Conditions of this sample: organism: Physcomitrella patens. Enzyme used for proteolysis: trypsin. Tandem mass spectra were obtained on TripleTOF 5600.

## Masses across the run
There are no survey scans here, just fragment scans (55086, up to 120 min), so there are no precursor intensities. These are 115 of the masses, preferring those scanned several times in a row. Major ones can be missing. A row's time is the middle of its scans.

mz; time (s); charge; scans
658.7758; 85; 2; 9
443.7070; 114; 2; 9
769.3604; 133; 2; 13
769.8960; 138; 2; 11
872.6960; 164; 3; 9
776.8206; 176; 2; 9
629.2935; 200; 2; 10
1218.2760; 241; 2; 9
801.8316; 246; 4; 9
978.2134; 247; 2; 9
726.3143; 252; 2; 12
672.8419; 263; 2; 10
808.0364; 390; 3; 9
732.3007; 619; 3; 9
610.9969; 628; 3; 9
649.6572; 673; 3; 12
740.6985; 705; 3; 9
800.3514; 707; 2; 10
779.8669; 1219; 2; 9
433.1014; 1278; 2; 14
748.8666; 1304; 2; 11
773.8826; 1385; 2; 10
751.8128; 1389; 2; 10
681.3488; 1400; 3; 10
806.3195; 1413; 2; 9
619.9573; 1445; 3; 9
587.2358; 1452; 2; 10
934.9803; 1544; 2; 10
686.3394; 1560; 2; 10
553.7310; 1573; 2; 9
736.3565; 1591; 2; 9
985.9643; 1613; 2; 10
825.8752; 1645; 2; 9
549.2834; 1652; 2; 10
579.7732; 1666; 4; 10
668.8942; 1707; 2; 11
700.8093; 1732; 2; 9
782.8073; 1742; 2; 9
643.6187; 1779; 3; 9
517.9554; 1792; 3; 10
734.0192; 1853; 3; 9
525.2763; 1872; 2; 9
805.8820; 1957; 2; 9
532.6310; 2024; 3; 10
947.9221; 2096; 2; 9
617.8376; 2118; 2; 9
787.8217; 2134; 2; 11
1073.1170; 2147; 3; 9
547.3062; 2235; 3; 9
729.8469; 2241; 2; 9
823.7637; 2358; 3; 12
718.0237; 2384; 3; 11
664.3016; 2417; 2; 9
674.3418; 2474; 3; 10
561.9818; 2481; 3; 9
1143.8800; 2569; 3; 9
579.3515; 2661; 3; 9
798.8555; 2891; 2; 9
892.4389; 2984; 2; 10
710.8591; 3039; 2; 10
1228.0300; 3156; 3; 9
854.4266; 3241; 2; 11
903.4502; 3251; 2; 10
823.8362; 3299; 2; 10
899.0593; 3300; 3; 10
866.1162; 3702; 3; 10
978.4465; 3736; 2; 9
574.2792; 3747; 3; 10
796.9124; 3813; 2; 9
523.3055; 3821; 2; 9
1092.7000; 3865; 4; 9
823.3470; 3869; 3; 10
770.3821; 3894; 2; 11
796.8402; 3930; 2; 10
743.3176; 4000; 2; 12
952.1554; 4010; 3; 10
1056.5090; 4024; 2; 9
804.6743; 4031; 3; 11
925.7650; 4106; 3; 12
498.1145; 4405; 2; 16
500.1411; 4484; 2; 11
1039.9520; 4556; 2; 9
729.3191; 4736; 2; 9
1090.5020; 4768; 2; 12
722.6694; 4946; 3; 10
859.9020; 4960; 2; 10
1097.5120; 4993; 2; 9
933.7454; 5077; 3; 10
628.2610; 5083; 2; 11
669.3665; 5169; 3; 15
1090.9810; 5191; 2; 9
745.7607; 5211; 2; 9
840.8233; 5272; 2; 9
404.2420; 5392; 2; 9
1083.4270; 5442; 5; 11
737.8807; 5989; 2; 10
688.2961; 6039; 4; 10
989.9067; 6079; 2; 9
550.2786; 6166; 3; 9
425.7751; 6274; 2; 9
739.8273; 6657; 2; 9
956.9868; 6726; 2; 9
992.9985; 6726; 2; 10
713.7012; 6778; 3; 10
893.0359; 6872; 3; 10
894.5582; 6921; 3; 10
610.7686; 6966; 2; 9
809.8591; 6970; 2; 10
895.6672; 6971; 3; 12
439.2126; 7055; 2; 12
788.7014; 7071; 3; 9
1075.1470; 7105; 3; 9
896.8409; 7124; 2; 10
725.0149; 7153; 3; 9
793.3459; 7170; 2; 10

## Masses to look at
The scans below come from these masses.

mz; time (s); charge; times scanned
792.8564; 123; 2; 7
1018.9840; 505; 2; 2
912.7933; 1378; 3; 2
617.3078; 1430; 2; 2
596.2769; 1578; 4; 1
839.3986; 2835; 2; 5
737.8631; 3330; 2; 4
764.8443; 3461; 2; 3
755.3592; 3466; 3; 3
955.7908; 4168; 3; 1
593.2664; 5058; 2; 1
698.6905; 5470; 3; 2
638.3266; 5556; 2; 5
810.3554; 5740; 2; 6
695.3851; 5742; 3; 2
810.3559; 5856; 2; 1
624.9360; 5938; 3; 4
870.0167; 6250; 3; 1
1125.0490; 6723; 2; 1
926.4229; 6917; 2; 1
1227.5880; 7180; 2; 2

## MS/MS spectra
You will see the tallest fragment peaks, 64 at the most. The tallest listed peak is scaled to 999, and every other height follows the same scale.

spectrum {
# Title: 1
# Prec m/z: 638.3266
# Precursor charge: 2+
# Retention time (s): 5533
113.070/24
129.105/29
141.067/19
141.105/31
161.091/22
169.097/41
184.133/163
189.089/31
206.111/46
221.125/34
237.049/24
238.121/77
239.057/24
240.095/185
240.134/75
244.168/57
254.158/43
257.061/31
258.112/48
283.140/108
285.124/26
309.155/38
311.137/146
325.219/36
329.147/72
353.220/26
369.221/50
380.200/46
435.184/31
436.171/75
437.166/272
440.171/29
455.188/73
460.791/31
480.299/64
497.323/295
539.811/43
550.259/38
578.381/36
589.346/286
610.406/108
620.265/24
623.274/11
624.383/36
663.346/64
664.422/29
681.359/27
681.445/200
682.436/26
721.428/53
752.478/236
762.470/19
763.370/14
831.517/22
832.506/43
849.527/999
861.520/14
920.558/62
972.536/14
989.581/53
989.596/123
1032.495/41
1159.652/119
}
Peptide: STS(+79.97)APAALPRPK
Posterior probability: 0.90
Matched peaks: y2 +PK (244.168), y4 +PR (497.323), y5 +L (610.406), y6 +A (681.445), y7 +A (752.478), y8 +P (849.527), y9 +A (920.558), y9++ (460.791), b2 +ST (189.089), b10 (1032.495), y4-NH3 (480.299), y6-NH3 (664.422), y8-NH3 (832.506), y10-H3PO4 (989.596), b3-H3PO4 (258.112), b4-H3PO4 (329.147), b8-H3PO4 (681.359), a2 (161.091), prec-H3PO4++ (589.346), internal AP-CO (141.105), internal AP (169.097), internal APA (240.134), internal PAAL (353.220)

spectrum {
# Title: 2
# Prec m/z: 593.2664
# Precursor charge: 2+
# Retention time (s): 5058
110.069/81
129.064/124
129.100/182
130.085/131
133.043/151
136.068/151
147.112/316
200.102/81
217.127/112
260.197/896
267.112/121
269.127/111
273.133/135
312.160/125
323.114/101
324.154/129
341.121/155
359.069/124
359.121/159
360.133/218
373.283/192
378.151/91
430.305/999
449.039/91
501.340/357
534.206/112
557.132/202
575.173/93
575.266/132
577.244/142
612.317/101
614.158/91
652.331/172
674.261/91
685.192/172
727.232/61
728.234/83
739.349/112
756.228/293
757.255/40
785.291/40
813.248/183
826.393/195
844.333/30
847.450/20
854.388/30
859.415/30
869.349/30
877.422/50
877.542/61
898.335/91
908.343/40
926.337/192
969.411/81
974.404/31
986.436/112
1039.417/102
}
Peptide: AGAC(+57.02)SSC(+47.98)AGIIK
Posterior probability: 0.90
Matched peaks: y1 +K (147.112), y2 +I (260.197), y3 +I (373.283), y4 +G (430.305), y5 +A (501.340), y6 +C(+47.98) (652.331), y8 +SS (826.393), y9 +C(+57.02) (986.436), b2 +AG (129.064), b3 +A (200.102), b4 +C(+57.02) (360.133), b6 +SS (534.206), b7 +C(+47.98) (685.192), b8 +A (756.228), b9 +G (813.248), b10 +I (926.337), b11 +I (1039.417), y1-NH3 (130.085), y9-NH3 (969.411), a8 (728.234), a10 (898.335), C(cam) immonium (133.043)

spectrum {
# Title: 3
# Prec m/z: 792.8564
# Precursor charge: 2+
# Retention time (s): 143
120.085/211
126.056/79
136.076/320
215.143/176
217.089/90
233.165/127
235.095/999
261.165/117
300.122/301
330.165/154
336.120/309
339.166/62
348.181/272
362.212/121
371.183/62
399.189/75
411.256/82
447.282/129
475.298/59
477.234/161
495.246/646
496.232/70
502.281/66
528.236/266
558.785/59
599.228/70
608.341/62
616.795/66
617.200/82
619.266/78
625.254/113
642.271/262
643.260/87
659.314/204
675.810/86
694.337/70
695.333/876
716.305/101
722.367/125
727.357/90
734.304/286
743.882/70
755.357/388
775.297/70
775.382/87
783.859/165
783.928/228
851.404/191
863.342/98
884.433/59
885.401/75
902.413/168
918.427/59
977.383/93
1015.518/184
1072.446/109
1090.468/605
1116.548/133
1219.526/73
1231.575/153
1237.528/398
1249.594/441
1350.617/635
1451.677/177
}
Peptide: DGYPSDVENIFLTD
Posterior probability: 0.99
Matched peaks: y2 +TD (235.095), y3 +L (348.181), y4 +F (495.246), y5 +I (608.341), y6 +N (722.367), y7 +E (851.404), y11 (1249.594), b3 +DGY (336.120), b7 (734.304), b8 +E (863.342), b9 +N (977.383), b10 +I (1090.468), b11 +F (1237.528), b12 +L (1350.617), b13 +T (1451.677), y3-H2O (330.165), y4-H2O (477.234), y11-H2O (1231.575), b10-H2O (1072.446), b11-H2O (1219.526), prec-H2O++ (783.859), internal PSDV (399.189), internal PSDVEN (642.271), Y immonium (136.076)

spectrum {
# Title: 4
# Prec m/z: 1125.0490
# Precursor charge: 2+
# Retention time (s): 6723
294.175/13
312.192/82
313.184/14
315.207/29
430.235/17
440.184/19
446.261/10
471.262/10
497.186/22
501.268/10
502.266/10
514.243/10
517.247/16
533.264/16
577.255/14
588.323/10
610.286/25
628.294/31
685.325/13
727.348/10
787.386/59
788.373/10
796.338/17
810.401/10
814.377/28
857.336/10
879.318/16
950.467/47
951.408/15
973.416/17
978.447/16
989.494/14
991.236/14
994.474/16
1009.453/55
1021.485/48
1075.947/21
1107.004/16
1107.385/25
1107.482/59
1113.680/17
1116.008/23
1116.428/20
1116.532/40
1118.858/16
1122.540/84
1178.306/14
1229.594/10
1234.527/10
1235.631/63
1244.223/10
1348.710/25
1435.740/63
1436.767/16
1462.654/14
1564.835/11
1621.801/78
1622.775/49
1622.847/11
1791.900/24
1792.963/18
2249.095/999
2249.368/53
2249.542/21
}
Peptide: EAAGEGIGESIITAYAQSADPAK
Posterior probability: 0.99
Matched peaks: y3 +PAK (315.207), y4 +D (430.235), y5 +A (501.268), y8 +AQS (787.386), y9 +Y (950.467), y10 +A (1021.485), y11 +T (1122.540), y12 +I (1235.631), y13 +I (1348.710), y14 +S (1435.740), y16 +GE (1621.801), y18 +GI (1791.900), y20++ +GE (989.494), b7 (628.294), b8 +G (685.325), b5-H2O (440.184), b7-H2O (610.286), b9-H2O (796.338), prec-NH3++ (1116.532), prec (2249.095)

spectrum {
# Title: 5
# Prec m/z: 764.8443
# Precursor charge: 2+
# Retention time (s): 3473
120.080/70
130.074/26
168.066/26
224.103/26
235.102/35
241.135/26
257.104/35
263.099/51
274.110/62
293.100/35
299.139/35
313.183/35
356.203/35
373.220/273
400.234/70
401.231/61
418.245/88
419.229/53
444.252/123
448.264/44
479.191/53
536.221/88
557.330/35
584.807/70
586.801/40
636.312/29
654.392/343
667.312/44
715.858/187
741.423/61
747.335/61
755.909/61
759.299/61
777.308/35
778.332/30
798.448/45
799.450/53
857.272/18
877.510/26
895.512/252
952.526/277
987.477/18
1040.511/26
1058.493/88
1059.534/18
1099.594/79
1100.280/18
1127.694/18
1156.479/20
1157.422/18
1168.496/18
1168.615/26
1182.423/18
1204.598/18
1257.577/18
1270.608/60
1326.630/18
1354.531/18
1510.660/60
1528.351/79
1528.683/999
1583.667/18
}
Peptide: FDS(+79.97)FGPGSPLAPTR
Posterior probability: 0.99
Matched peaks: y3 +PTR (373.220), y4 +A (444.252), y5 +L (557.330), y6 +P (654.392), y7 +S (741.423), y8 +G (798.448), y9 +P (895.512), y10 +G (952.526), y11 +F (1099.594), b2 +FD (263.099), b11 (1156.479), y12-H3PO4 (1168.615), y12-H3PO4++ (584.807), b4-H3PO4 (479.191), b5-H3PO4 (536.221), b8-H3PO4 (777.308), b8-H2O (857.272), b11-H3PO4 (1058.493), prec-H3PO4++ (715.858), prec (1528.683), F immonium (120.080)

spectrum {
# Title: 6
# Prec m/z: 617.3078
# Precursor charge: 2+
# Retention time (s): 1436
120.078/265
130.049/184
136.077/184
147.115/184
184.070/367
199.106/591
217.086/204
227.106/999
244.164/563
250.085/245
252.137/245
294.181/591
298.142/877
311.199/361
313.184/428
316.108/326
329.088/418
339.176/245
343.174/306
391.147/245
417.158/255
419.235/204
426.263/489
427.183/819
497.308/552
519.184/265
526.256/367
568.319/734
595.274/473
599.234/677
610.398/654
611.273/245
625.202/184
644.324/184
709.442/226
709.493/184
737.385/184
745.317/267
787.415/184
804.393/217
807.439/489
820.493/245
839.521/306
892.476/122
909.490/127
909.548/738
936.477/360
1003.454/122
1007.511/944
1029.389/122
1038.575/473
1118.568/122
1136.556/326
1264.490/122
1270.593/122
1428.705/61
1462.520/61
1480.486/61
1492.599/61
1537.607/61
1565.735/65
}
Peptide: PEAEVIALS(+79.97)PK
Posterior probability: 0.99
Matched peaks: y1 +K (147.115), y2 +P (244.164), y5 +ALS(+79.97) (595.274), y7 +VI (807.439), y8 +E (936.477), y9 +A (1007.511), y10 +E (1136.556), b2 +PE (227.106), b3 +A (298.142), b4 +E (427.183), b5 +V (526.256), y3-H3PO4 (313.184), y4-H3PO4 (426.263), y5-H3PO4 (497.308), y6-H3PO4 (610.398), y9-H3PO4 (909.548), y10-H3PO4 (1038.575), y10-H2O (1118.568), b9-H3PO4 (892.476), a2 (199.106), prec-H3PO4++ (568.319)

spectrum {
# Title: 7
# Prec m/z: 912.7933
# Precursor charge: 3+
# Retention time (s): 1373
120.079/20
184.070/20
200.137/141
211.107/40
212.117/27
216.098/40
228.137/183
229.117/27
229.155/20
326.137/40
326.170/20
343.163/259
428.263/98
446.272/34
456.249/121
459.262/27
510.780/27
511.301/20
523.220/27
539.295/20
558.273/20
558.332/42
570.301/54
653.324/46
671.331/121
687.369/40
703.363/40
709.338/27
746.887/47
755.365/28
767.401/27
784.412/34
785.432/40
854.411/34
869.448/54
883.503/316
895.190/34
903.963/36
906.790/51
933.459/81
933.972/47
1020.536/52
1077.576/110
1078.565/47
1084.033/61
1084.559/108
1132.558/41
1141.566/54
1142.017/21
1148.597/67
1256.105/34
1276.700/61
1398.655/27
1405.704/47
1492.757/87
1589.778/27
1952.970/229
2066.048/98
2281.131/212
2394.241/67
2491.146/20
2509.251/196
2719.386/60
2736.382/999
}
Peptide: NLDINTLSEMLSEQAGHPVEVGNIR
Posterior probability: 0.99
Matched peaks: y4 (459.262), y5 +V (558.332), y6 +E (687.369), y8 +PV (883.503), y9++ +H (510.780), y10 +G (1077.576), y10++ (539.295), y11 +A (1148.597), y12 +Q (1276.700), y13 +E (1405.704), y13++ (703.363), y14 +S (1492.757), y14++ (746.887), y17++ +EML (933.459), y18 +S (1952.970), y19 +L (2066.048), y20++ +T (1084.033), y21 +N (2281.131), y22 +I (2394.241), y23 +D (2509.251), b2 +NL (228.137), b3 +D (343.163), b4 +I (456.249), b6 +NT (671.331), b7 +L (784.412), y21-NH3++ (1132.558), b2-NH3 (211.107), b3-NH3 (326.137), b6-H2O (653.324), b7-NH3 (767.401), b8-NH3 (854.411), a2 (200.137), prec-H2O+++ (906.790), prec (2736.382), internal NT (216.098), internal PVE (326.170)

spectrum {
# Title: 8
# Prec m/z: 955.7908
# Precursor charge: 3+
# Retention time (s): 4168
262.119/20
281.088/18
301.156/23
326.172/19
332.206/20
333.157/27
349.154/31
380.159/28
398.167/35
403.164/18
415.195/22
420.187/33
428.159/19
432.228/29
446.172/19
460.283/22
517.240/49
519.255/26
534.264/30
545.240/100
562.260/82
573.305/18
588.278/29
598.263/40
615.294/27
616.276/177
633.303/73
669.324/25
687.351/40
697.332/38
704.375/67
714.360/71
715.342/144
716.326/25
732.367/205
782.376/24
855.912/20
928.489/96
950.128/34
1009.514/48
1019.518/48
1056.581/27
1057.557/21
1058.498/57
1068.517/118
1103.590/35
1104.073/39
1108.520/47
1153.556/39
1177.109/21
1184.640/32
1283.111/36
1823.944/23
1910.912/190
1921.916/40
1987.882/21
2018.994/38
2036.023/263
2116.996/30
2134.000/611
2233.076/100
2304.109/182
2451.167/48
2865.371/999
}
Peptide: GGVSNFAVPDLS(+79.97)GTNGQGAKPFSHAEIK
Posterior probability: 0.50
Not ruled out: GGVSNFAVPDLSGT(+79.97)NGQGAKPFSHAEIK (0.40)
The site of the modification is ambiguous.
Matched peaks (best match): y4 (460.283), y8 (928.489), y9 +K (1056.581), y11 +GA (1184.640), y18 (1921.916), y20 +PD (2134.000), y21 +V (2233.076), y22 +A (2304.109), y23 +F (2451.167), y24++ +N (1283.111), b4 (301.156), b5 +N (415.195), b6 +F (562.260), b7 +A (633.303), b8 +V (732.367), y18-H3PO4 (1823.944), y20-H3PO4 (2036.023), y20-NH3 (2116.996), y20-H2O++ (1058.498), y21-NH3++ (1108.520), y23-H3PO4++ (1177.109), b5-NH3 (398.167), b6-NH3 (545.240), b7-H2O (615.294), b7-NH3 (616.276), b8-H2O (714.360), b8-NH3 (715.342), a6 (534.264), a8 (704.375), prec-NH3+++ (950.128), prec (2865.371), internal NF (262.119), internal LS(+79.97) (281.088), internal PDL (326.172), internal NFA (333.157), internal SNF (349.154), internal SNFA (420.187)

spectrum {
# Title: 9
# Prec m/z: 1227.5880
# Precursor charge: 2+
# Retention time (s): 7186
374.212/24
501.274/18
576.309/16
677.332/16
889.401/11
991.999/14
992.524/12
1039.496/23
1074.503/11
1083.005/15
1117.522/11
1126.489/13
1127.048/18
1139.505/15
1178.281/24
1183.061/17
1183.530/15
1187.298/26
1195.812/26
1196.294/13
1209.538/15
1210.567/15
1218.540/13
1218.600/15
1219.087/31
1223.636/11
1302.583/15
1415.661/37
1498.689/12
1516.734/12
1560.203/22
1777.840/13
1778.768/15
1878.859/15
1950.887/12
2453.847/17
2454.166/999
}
Peptide: ELGMPIVM(+15.99)HDYLTGGFTANTSLA
Posterior probability: 0.45
Not ruled out: ELGM(+15.99)PIVMHDYLTGGFTANTSLA (0.40)
The site of the modification is ambiguous.
Matched peaks (best match): y6 (576.309), y11 (1039.496), b10 (1139.505), b11 +Y (1302.583), b12 +L (1415.661), b13 +T (1516.734), b16 +GGF (1777.840), b16++ (889.401), b17 +T (1878.859), b20++ +ANT (1083.005), b22++ +SL (1183.061), b13-H2O (1498.689), b20-NH3++ (1074.503), b21-H2O++ (1117.522), prec-H2O++ (1218.600), prec-NH3++ (1219.087), prec (2454.166)

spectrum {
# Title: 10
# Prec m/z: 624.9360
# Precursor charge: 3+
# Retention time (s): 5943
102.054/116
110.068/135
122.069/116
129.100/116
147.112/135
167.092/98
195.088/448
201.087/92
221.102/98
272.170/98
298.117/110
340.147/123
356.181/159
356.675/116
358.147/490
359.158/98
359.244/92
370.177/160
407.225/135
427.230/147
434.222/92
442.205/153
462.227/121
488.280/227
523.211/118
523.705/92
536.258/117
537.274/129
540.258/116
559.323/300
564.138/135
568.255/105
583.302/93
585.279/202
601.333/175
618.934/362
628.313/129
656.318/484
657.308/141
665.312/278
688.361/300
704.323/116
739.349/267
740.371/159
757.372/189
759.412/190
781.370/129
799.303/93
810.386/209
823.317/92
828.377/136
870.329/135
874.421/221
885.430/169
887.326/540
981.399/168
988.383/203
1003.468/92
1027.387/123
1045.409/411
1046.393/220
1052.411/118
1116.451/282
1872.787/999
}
Peptide: KGSS(+79.97)NSGTAEDAEAEAIR
Posterior probability: 0.30
Not ruled out: KGSSNS(+79.97)GTAEDAEAEAIR (0.25); KGS(+79.97)SNSGTAEDAEAEAIR (0.25); KGSSNSGT(+79.97)AEDAEAEAIR (0.05)
The site of the modification is ambiguous.
Matched peaks (best match): y3 +AIR (359.244), y4 +E (488.280), y5 +A (559.323), y6 +E (688.361), y7 +A (759.412), y8 +D (874.421), y9 +E (1003.468), b8 (799.303), b9 +A (870.329), prec-H2O+++ (618.934), prec (1872.787), E immonium (102.054)

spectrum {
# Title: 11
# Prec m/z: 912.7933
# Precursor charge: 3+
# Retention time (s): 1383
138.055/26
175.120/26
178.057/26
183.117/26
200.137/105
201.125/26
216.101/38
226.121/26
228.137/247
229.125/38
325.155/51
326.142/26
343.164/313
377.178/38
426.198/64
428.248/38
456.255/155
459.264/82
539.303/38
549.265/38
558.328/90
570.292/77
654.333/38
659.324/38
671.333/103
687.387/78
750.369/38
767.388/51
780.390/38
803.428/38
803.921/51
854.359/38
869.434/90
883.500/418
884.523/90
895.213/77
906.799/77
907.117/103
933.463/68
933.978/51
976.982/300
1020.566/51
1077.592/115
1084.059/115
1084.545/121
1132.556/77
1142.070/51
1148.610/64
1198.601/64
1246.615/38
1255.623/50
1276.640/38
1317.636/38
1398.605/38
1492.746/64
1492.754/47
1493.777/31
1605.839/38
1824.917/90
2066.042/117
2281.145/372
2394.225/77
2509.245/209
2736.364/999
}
The same precursor as scan 7 and at about the same time. Shared peaks include scan 7's y10++, y11, y14, y17++, y19, y21, y22 and y23.
Peptide: NLDINTLSEMLSEQAGHPVEVGNIR
Posterior probability: 0.99
Matched peaks: y1 +R (175.120), y4 +GNI (459.264), y5 +V (558.328), y6 +E (687.387), y8 +PV (883.500), y9 +H (1020.566), y10 +G (1077.592), y10++ (539.303), y11 +A (1148.610), y14 +SEQ (1492.754), y15 +L (1605.839), y15++ (803.428), y17++ +EM (933.463), y18++ +S (976.982), y19 +L (2066.042), y20++ +T (1084.059), y21 +N (2281.145), y22 +I (2394.225), y23 +D (2509.245), b2 +NL (228.137), b3 +D (343.164), b4 +I (456.255), b5 +N (570.292), b6 +T (671.333), y21-NH3++ (1132.556), y23-NH3++ (1246.615), b3-H2O (325.155), b3-NH3 (326.142), b7-NH3 (767.388), a2 (200.137), prec-H2O+++ (906.799), prec-NH3+++ (907.117), prec (2736.364), internal LS (201.125), internal NT (216.101)

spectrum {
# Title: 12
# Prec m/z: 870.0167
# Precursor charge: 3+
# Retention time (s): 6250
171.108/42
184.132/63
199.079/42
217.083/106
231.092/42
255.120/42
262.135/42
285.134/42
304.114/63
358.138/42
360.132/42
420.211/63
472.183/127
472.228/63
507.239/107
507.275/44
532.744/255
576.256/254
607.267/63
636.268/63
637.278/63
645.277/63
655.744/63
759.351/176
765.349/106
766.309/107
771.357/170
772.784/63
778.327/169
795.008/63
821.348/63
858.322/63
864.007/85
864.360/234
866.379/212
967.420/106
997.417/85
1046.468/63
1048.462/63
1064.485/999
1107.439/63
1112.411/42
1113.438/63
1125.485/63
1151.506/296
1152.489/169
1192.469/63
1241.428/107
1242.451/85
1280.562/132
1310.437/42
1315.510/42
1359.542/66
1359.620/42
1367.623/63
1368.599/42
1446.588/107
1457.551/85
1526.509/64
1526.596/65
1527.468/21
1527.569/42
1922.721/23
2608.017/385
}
Peptide: AVGEDSTVS(+79.97)ADESESPTTEESSADK
Posterior probability: 0.70
Not ruled out: AVGEDSTVSADES(+79.97)ESPTTEESSADK (0.10); AVGEDS(+79.97)TVSADESESPTTEESSADK (0.05)
The site of the modification is ambiguous.
Matched peaks (best match): y2 +DK (262.135), y4 +SA (420.211), y5 +S (507.239), y8 +TEE (866.379), y9 +T (967.420), y10 +P (1064.485), y10++ (532.744), y11 +S (1151.506), y11++ (576.256), y12 +E (1280.562), b8 (759.351), b11 +S(+79.97)AD (1112.411), b14 +ESE (1457.551), y10-H2O (1046.468), b14-H3PO4 (1359.542), b15-H3PO4 (1446.588), prec-H2O+++ (864.007), prec (2608.017), internal ES (217.083), internal DST (304.114), internal PTTEES (645.277)

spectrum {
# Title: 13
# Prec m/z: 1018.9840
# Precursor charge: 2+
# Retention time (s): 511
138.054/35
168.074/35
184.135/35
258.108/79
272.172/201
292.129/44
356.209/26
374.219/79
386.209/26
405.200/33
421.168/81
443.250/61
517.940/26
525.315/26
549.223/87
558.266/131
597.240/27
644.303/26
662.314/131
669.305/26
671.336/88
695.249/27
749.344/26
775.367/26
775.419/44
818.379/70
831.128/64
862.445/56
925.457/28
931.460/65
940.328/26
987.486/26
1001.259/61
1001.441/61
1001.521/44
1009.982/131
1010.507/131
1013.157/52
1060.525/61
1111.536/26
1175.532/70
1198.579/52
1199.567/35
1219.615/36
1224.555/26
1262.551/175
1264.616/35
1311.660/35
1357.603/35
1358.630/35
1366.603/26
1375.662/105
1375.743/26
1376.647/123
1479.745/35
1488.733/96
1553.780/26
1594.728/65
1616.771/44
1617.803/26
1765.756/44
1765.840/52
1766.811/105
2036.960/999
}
Peptide: DAAYQIISDELM(+15.99)LDGNPR
Posterior probability: 0.99
Matched peaks: y2 +PR (272.172), y3 +N (386.209), y5 +DG (558.266), y6 +L (671.336), y7 +M(+15.99) (818.379), y8 +L (931.460), y9 +E (1060.525), y10 +D (1175.532), y11 +S (1262.551), y12 +I (1375.662), y13 +I (1488.733), y14 +Q (1616.771), b3 +DAA (258.108), b4 +Y (421.168), b5 +Q (549.223), b6 +I (662.314), b8 +IS (862.445), b12 (1366.603), b14 +LD (1594.728), y10-CH4SO (1111.536), y12-NH3 (1358.630), b6-H2O (644.303), prec-H2O++ (1009.982), prec (2036.960)

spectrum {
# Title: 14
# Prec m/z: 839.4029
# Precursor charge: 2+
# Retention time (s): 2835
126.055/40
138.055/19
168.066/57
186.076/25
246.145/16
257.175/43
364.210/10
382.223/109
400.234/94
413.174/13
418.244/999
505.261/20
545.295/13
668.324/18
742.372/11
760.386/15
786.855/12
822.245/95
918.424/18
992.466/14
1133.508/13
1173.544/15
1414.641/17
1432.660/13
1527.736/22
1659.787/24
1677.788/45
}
Peptide: TVSSGISGASYYTGTLN
Posterior probability: 0.90
Matched peaks: y2 +LN (246.145), y5 +TGT (505.261), y6 +Y (668.324), y8 +SY (918.424), y11 +SGA (1133.508), b6 (545.295), b9 +SGA (760.386), b12 +SYY (1173.544), b15 +TGT (1432.660), b9-H2O (742.372), b11-H2O (992.466), b15-H2O (1414.641), b16-H2O (1527.736), prec (1677.788)

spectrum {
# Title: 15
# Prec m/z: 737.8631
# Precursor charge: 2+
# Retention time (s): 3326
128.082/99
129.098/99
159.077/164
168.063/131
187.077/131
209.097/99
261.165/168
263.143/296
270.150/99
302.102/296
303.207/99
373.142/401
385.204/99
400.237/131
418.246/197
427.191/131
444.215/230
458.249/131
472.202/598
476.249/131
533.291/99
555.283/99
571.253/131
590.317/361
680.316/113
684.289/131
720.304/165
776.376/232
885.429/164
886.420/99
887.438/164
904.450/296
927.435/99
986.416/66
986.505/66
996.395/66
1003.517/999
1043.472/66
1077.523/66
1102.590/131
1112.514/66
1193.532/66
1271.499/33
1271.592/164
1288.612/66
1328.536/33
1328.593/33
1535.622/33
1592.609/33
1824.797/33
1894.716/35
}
Peptide: DADAVVQWGTEVGK
Posterior probability: 0.99
Matched peaks: y3 +VGK (303.207), y5 +TE (533.291), y6 +G (590.317), y8 +QW (904.450), y9 +V (1003.517), y10 +V (1102.590), b3 +DAD (302.102), b4 +A (373.142), b5 +V (472.202), b10 (1043.472), b12 +EV (1271.592), b13 +G (1328.593), y8-NH3 (887.438), y8-NH3++ (444.215), y9-NH3 (986.505), a2 (159.077)

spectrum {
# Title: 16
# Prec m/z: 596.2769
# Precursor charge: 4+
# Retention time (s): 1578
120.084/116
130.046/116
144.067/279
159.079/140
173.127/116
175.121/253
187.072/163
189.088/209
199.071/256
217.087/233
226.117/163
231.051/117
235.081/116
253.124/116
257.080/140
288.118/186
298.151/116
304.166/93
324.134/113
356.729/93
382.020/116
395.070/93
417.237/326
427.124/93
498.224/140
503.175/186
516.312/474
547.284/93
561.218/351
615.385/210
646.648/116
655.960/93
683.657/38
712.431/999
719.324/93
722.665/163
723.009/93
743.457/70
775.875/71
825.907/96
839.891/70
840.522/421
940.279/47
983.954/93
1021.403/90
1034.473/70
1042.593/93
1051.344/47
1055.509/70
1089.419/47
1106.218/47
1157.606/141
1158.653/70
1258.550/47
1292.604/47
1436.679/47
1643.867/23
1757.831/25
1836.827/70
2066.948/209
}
Peptide: DTVTGETLC(+305.07)DSDKPVVLER
Posterior probability: 0.85
Matched peaks: y1 +R (175.121), y2 +E (304.166), y4 +VL (516.312), y5 +V (615.385), y6 +P (712.431), y7 +K (840.522), y9 +SD (1042.593), y10 +D (1157.606), y12++ +LC(+305.07) (839.891), y15+++ +GET (655.960), y16 +T (2066.948), y17+++ +V (722.665), b2-H2O (199.071), a2 (189.088), internal GE (187.072), internal TGE (288.118)

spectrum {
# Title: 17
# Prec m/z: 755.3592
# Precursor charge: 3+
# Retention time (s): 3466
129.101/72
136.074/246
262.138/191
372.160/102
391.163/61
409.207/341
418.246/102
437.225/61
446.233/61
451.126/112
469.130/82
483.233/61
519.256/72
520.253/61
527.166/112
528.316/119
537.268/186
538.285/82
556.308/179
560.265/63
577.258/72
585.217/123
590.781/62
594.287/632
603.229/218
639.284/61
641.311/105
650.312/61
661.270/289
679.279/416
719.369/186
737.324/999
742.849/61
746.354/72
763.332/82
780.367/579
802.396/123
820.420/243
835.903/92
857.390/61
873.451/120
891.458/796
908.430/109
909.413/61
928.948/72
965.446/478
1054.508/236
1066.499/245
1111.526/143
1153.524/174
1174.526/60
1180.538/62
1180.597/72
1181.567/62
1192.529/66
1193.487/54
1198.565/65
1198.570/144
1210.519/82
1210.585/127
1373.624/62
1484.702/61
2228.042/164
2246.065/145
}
Peptide: KGEQLYTAYGSTGQWGQFDK
Posterior probability: 0.99
Matched peaks: y2 +DK (262.138), y3 +F (409.207), y4 +Q (537.268), y5 +G (594.287), y6 +W (780.367), y7 +Q (908.430), y8 +G (965.446), y8++ (483.233), y9 +T (1066.499), y10 +S (1153.524), y10++ (577.258), y12 +YG (1373.624), b5 (556.308), b6 +Y (719.369), b7 +T (820.420), b8 +A (891.458), b8++ (446.233), b9 +Y (1054.508), b10 +G (1111.526), b11 +S (1198.570), b12++ +T (650.312), b14 +GQ (1484.702), b14++ (742.849), b15++ +W (835.903), y1-H2O (129.101), y4-H2O (519.256), y6-NH3 (763.332), y11-H2O (1192.529), b7-H2O (802.396), b8-H2O (873.451), b8-H2O++ (437.225), b11-NH3 (1181.567), b11-H2O++ (590.781), b12-H2O++ (641.311), a5 (528.316), internal QFD (391.163), Y immonium (136.074)

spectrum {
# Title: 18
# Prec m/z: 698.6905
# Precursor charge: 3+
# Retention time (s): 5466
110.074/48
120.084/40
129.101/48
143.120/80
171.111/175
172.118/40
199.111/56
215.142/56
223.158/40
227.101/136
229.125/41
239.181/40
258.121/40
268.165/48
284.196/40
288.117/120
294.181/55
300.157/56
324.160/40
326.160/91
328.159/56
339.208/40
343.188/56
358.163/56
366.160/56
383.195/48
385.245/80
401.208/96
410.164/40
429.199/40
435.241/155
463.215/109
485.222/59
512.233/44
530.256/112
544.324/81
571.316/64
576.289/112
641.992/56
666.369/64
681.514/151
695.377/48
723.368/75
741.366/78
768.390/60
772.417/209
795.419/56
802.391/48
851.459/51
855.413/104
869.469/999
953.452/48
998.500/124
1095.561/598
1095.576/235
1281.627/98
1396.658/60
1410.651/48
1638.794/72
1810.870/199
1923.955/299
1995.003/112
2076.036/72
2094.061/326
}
Peptide: VALTADLEGEPEPPMHLFK
Posterior probability: 0.99
Matched peaks: y2 +FK (294.181), y4 +HL (544.324), y6 +PM (772.417), y7 +P (869.469), y7++ (435.241), y8 +E (998.500), y9 +P (1095.561), y11 +GE (1281.627), y12 +E (1410.651), y14 +DL (1638.794), y15++ +A (855.413), y16 +T (1810.870), y17 +L (1923.955), y17+++ (641.992), y18 +A (1995.003), b2 +VA (171.111), b3 +L (284.196), b4 +T (385.245), b6 +AD (571.316), y1-H2O (129.101), b8-H2O (795.419), a2 (143.120), prec (2094.061), internal EP (227.101), internal TAD (288.117), internal ADL (300.157), internal DLE (358.163), internal PMH (366.160), internal ADLE (429.199), internal PPMH (463.215), internal PPMHLF (723.368), H immonium (110.074)

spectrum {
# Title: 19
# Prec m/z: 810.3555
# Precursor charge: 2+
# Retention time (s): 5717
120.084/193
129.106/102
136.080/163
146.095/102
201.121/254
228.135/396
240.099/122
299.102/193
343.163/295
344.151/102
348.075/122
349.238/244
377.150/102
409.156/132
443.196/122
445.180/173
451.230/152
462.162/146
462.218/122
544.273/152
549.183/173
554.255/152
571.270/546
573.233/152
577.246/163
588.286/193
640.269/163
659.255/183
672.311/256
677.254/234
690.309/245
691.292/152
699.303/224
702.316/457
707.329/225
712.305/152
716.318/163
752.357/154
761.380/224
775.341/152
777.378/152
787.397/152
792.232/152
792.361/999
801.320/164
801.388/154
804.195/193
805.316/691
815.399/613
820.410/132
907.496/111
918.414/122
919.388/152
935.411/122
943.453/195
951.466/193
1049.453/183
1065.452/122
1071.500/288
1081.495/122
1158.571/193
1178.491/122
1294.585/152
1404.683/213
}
Peptide: NLDIDMIQQSYT(+79.97)V
Posterior probability: 0.45
Not ruled out: NLDVEMIQQSYT(+79.97)V (0.40)
The evidence is split between these peptides.
Matched peaks (best match): y2 +T(+79.97)V (299.102), y3 +Y (462.162), y5 +QS (677.254), y6 +Q (805.316), y7 +I (918.414), y8 +M (1049.453), b2 +NL (228.135), b3 +D (343.163), b5 +ID (571.270), b6 +M (702.316), b7 +I (815.399), b8 +Q (943.453), b9 +Q (1071.500), y2-H3PO4 (201.121), y5-H2O (659.255), y6-H3PO4 (707.329), y7-H3PO4 (820.410), y8-H3PO4 (951.466), y11-H3PO4 (1294.585), b5-NH3 (554.255), prec-H3PO4++ (761.380)

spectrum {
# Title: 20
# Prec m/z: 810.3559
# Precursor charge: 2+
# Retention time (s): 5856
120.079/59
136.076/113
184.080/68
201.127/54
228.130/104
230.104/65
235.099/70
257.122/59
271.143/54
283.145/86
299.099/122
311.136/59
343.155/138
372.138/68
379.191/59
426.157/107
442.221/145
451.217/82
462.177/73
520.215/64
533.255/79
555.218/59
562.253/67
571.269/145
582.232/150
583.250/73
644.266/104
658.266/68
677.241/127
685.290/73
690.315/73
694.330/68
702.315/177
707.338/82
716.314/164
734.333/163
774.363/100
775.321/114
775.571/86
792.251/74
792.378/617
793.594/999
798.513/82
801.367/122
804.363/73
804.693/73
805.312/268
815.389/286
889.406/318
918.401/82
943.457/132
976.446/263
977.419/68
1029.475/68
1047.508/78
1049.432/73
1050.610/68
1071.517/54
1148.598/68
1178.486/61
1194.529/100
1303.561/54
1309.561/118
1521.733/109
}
Peptide: NLDVEMIQQSYT(+79.97)V
Posterior probability: 0.80
Not ruled out: NLDIDMIQQSYT(+79.97)V (0.10); NLDVEMIQQS(+79.97)YTV (0.05)
Matched peaks (best match): y2 +T(+79.97)V (299.099), y5 +QSY (677.241), y6 +Q (805.312), y7 +I (918.401), y8 +M (1049.432), y9 +E (1178.486), b2 +NL (228.130), b3 +D (343.155), b4 +V (442.221), b5 +E (571.269), b6 +M (702.315), b7 +I (815.389), b8 +Q (943.457), b9 +Q (1071.517), y2-H3PO4 (201.127), y4-H3PO4 (451.217), y6-H3PO4 (707.338), b6-NH3 (685.290), Y immonium (136.076)

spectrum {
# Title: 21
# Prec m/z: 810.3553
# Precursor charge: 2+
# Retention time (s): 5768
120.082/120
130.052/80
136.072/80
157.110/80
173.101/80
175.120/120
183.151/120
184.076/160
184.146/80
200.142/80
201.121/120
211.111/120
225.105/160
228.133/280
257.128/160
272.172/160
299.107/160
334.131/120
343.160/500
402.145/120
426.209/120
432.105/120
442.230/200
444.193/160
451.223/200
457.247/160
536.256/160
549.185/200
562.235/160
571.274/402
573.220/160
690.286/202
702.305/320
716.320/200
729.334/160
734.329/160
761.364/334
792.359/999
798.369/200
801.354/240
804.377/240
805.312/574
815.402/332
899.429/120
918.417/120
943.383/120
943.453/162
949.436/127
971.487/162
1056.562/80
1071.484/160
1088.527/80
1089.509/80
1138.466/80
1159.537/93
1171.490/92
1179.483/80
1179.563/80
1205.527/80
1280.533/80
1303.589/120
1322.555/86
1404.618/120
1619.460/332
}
Peptide: NLDVEMIQQS(+79.97)YTV
Posterior probability: 0.55
Not ruled out: NLDVEMIQQSYT(+79.97)V (0.35); NLDIDMIQQSYT(+79.97)V (0.05)
Matched peaks (best match): y4 (549.185), y6 +QQ (805.312), b2 +NL (228.133), b3 +D (343.160), b4 +V (442.230), b5 +E (571.274), b6 +M (702.305), b7 +I (815.402), b8 +Q (943.453), y2-H2O (201.121), y4-H3PO4 (451.223), y10-H3PO4 (1179.563), b2-NH3 (211.111), b7-NH3 (798.369), b11-H3PO4 (1303.589), a2 (200.142), prec-H3PO4++ (761.364), prec-H2O++ (801.354)

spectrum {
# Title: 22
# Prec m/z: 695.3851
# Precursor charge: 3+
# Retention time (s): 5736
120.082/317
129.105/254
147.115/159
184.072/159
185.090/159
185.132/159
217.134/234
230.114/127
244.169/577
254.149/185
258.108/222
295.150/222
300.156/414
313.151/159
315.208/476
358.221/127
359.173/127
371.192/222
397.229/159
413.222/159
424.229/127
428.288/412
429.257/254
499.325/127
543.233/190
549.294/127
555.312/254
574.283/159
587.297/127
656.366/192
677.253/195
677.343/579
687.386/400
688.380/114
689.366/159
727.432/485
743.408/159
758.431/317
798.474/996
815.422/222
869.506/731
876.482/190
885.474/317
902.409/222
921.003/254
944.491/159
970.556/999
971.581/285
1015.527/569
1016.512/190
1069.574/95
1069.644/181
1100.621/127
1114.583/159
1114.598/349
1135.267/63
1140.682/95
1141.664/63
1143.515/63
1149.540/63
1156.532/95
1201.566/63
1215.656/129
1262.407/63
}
Peptide: SNKPFIAGEAVTAADLALAPK
Posterior probability: 0.99
Matched peaks: y1 +K (147.115), y2 +P (244.169), y3 +A (315.208), y4 +L (428.288), y5 +A (499.325), y7 +DL (727.432), y8 +A (798.474), y9 +A (869.506), y10 +T (970.556), y11 +V (1069.644), y12 +A (1140.682), b6 (687.386), b7 +A (758.431), b9 +GE (944.491), b10 +A (1015.527), b11 +V (1114.583), b12 +T (1215.656), b18++ (885.474), b19++ +A (921.003), b2-H2O (184.072), b3-NH3 (313.151), b11-NH3++ (549.294), b18-H2O++ (876.482), internal AGE (258.108), internal EAV (300.156), internal IAGE (371.192), F immonium (120.082)

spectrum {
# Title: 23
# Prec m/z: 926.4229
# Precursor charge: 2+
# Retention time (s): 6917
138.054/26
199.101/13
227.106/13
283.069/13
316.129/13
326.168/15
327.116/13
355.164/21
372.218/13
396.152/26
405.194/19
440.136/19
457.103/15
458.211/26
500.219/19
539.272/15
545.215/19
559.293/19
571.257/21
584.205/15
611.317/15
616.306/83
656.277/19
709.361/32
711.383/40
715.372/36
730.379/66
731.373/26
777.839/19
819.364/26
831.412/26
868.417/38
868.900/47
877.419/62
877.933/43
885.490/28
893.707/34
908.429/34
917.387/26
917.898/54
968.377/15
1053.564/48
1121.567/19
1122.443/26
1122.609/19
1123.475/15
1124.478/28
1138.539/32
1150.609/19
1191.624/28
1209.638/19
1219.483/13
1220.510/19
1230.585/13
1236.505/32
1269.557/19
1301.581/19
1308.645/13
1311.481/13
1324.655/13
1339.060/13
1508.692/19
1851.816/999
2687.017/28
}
Peptide: GASQSNSS(+79.97)PAGLVGGNNVR
Posterior probability: 0.60
Not ruled out: GASQSNS(+79.97)SPAGLVGGNNVR (0.20); GASQS(+79.97)NSSPAGLVGGNNVR (0.05)
The site of the modification is ambiguous.
Matched peaks (best match): y5 (559.293), y6 +G (616.306), y7 +V (715.372), y11 (1053.564), b6 (545.215), b13 (1236.505), b13-H3PO4 (1138.539), b13-NH3 (1219.483), prec-H3PO4++ (877.419), prec-NH3++ (917.898), prec (1851.816)

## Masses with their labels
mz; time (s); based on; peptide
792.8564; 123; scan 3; DGYPSDVENIFLTD
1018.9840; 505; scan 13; DAAYQIISDELM(+15.99)LDGNPR
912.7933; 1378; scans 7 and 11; NLDINTLSEMLSEQAGHPVEVGNIR
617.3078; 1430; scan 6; PEAEVIALS(+79.97)PK
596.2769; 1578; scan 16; DTVTGETLC(+305.07)DSDKPVVLER
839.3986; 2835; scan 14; TVSSGISGASYYTGTLN
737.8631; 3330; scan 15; DADAVVQWGTEVGK
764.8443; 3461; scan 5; FDS(+79.97)FGPGSPLAPTR
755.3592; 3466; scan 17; KGEQLYTAYGSTGQWGQFDK
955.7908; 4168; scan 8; GGVSNFAVPDLS(+79.97)GTNGQGAKPFSHAEIK (site uncertain)
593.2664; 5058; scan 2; AGAC(+57.02)SSC(+47.98)AGIIK
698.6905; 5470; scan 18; VALTADLEGEPEPPMHLFK
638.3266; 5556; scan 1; STS(+79.97)APAALPRPK
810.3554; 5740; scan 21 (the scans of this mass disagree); NLDVEMIQQS(+79.97)YTV (site uncertain)
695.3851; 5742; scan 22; SNKPFIAGEAVTAADLALAPK
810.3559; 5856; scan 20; NLDVEMIQQSYT(+79.97)V (site uncertain)
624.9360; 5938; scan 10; KGSS(+79.97)NSGTAEDAEAEAIR (site uncertain)
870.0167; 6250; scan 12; AVGEDSTVS(+79.97)ADESESPTTEESSADK (site uncertain)
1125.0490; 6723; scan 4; EAAGEGIGESIITAYAQSADPAK
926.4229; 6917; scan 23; GASQSNSS(+79.97)PAGLVGGNNVR (site uncertain)
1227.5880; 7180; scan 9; ELGMPIVM(+15.99)HDYLTGGFTANTSLA (site uncertain)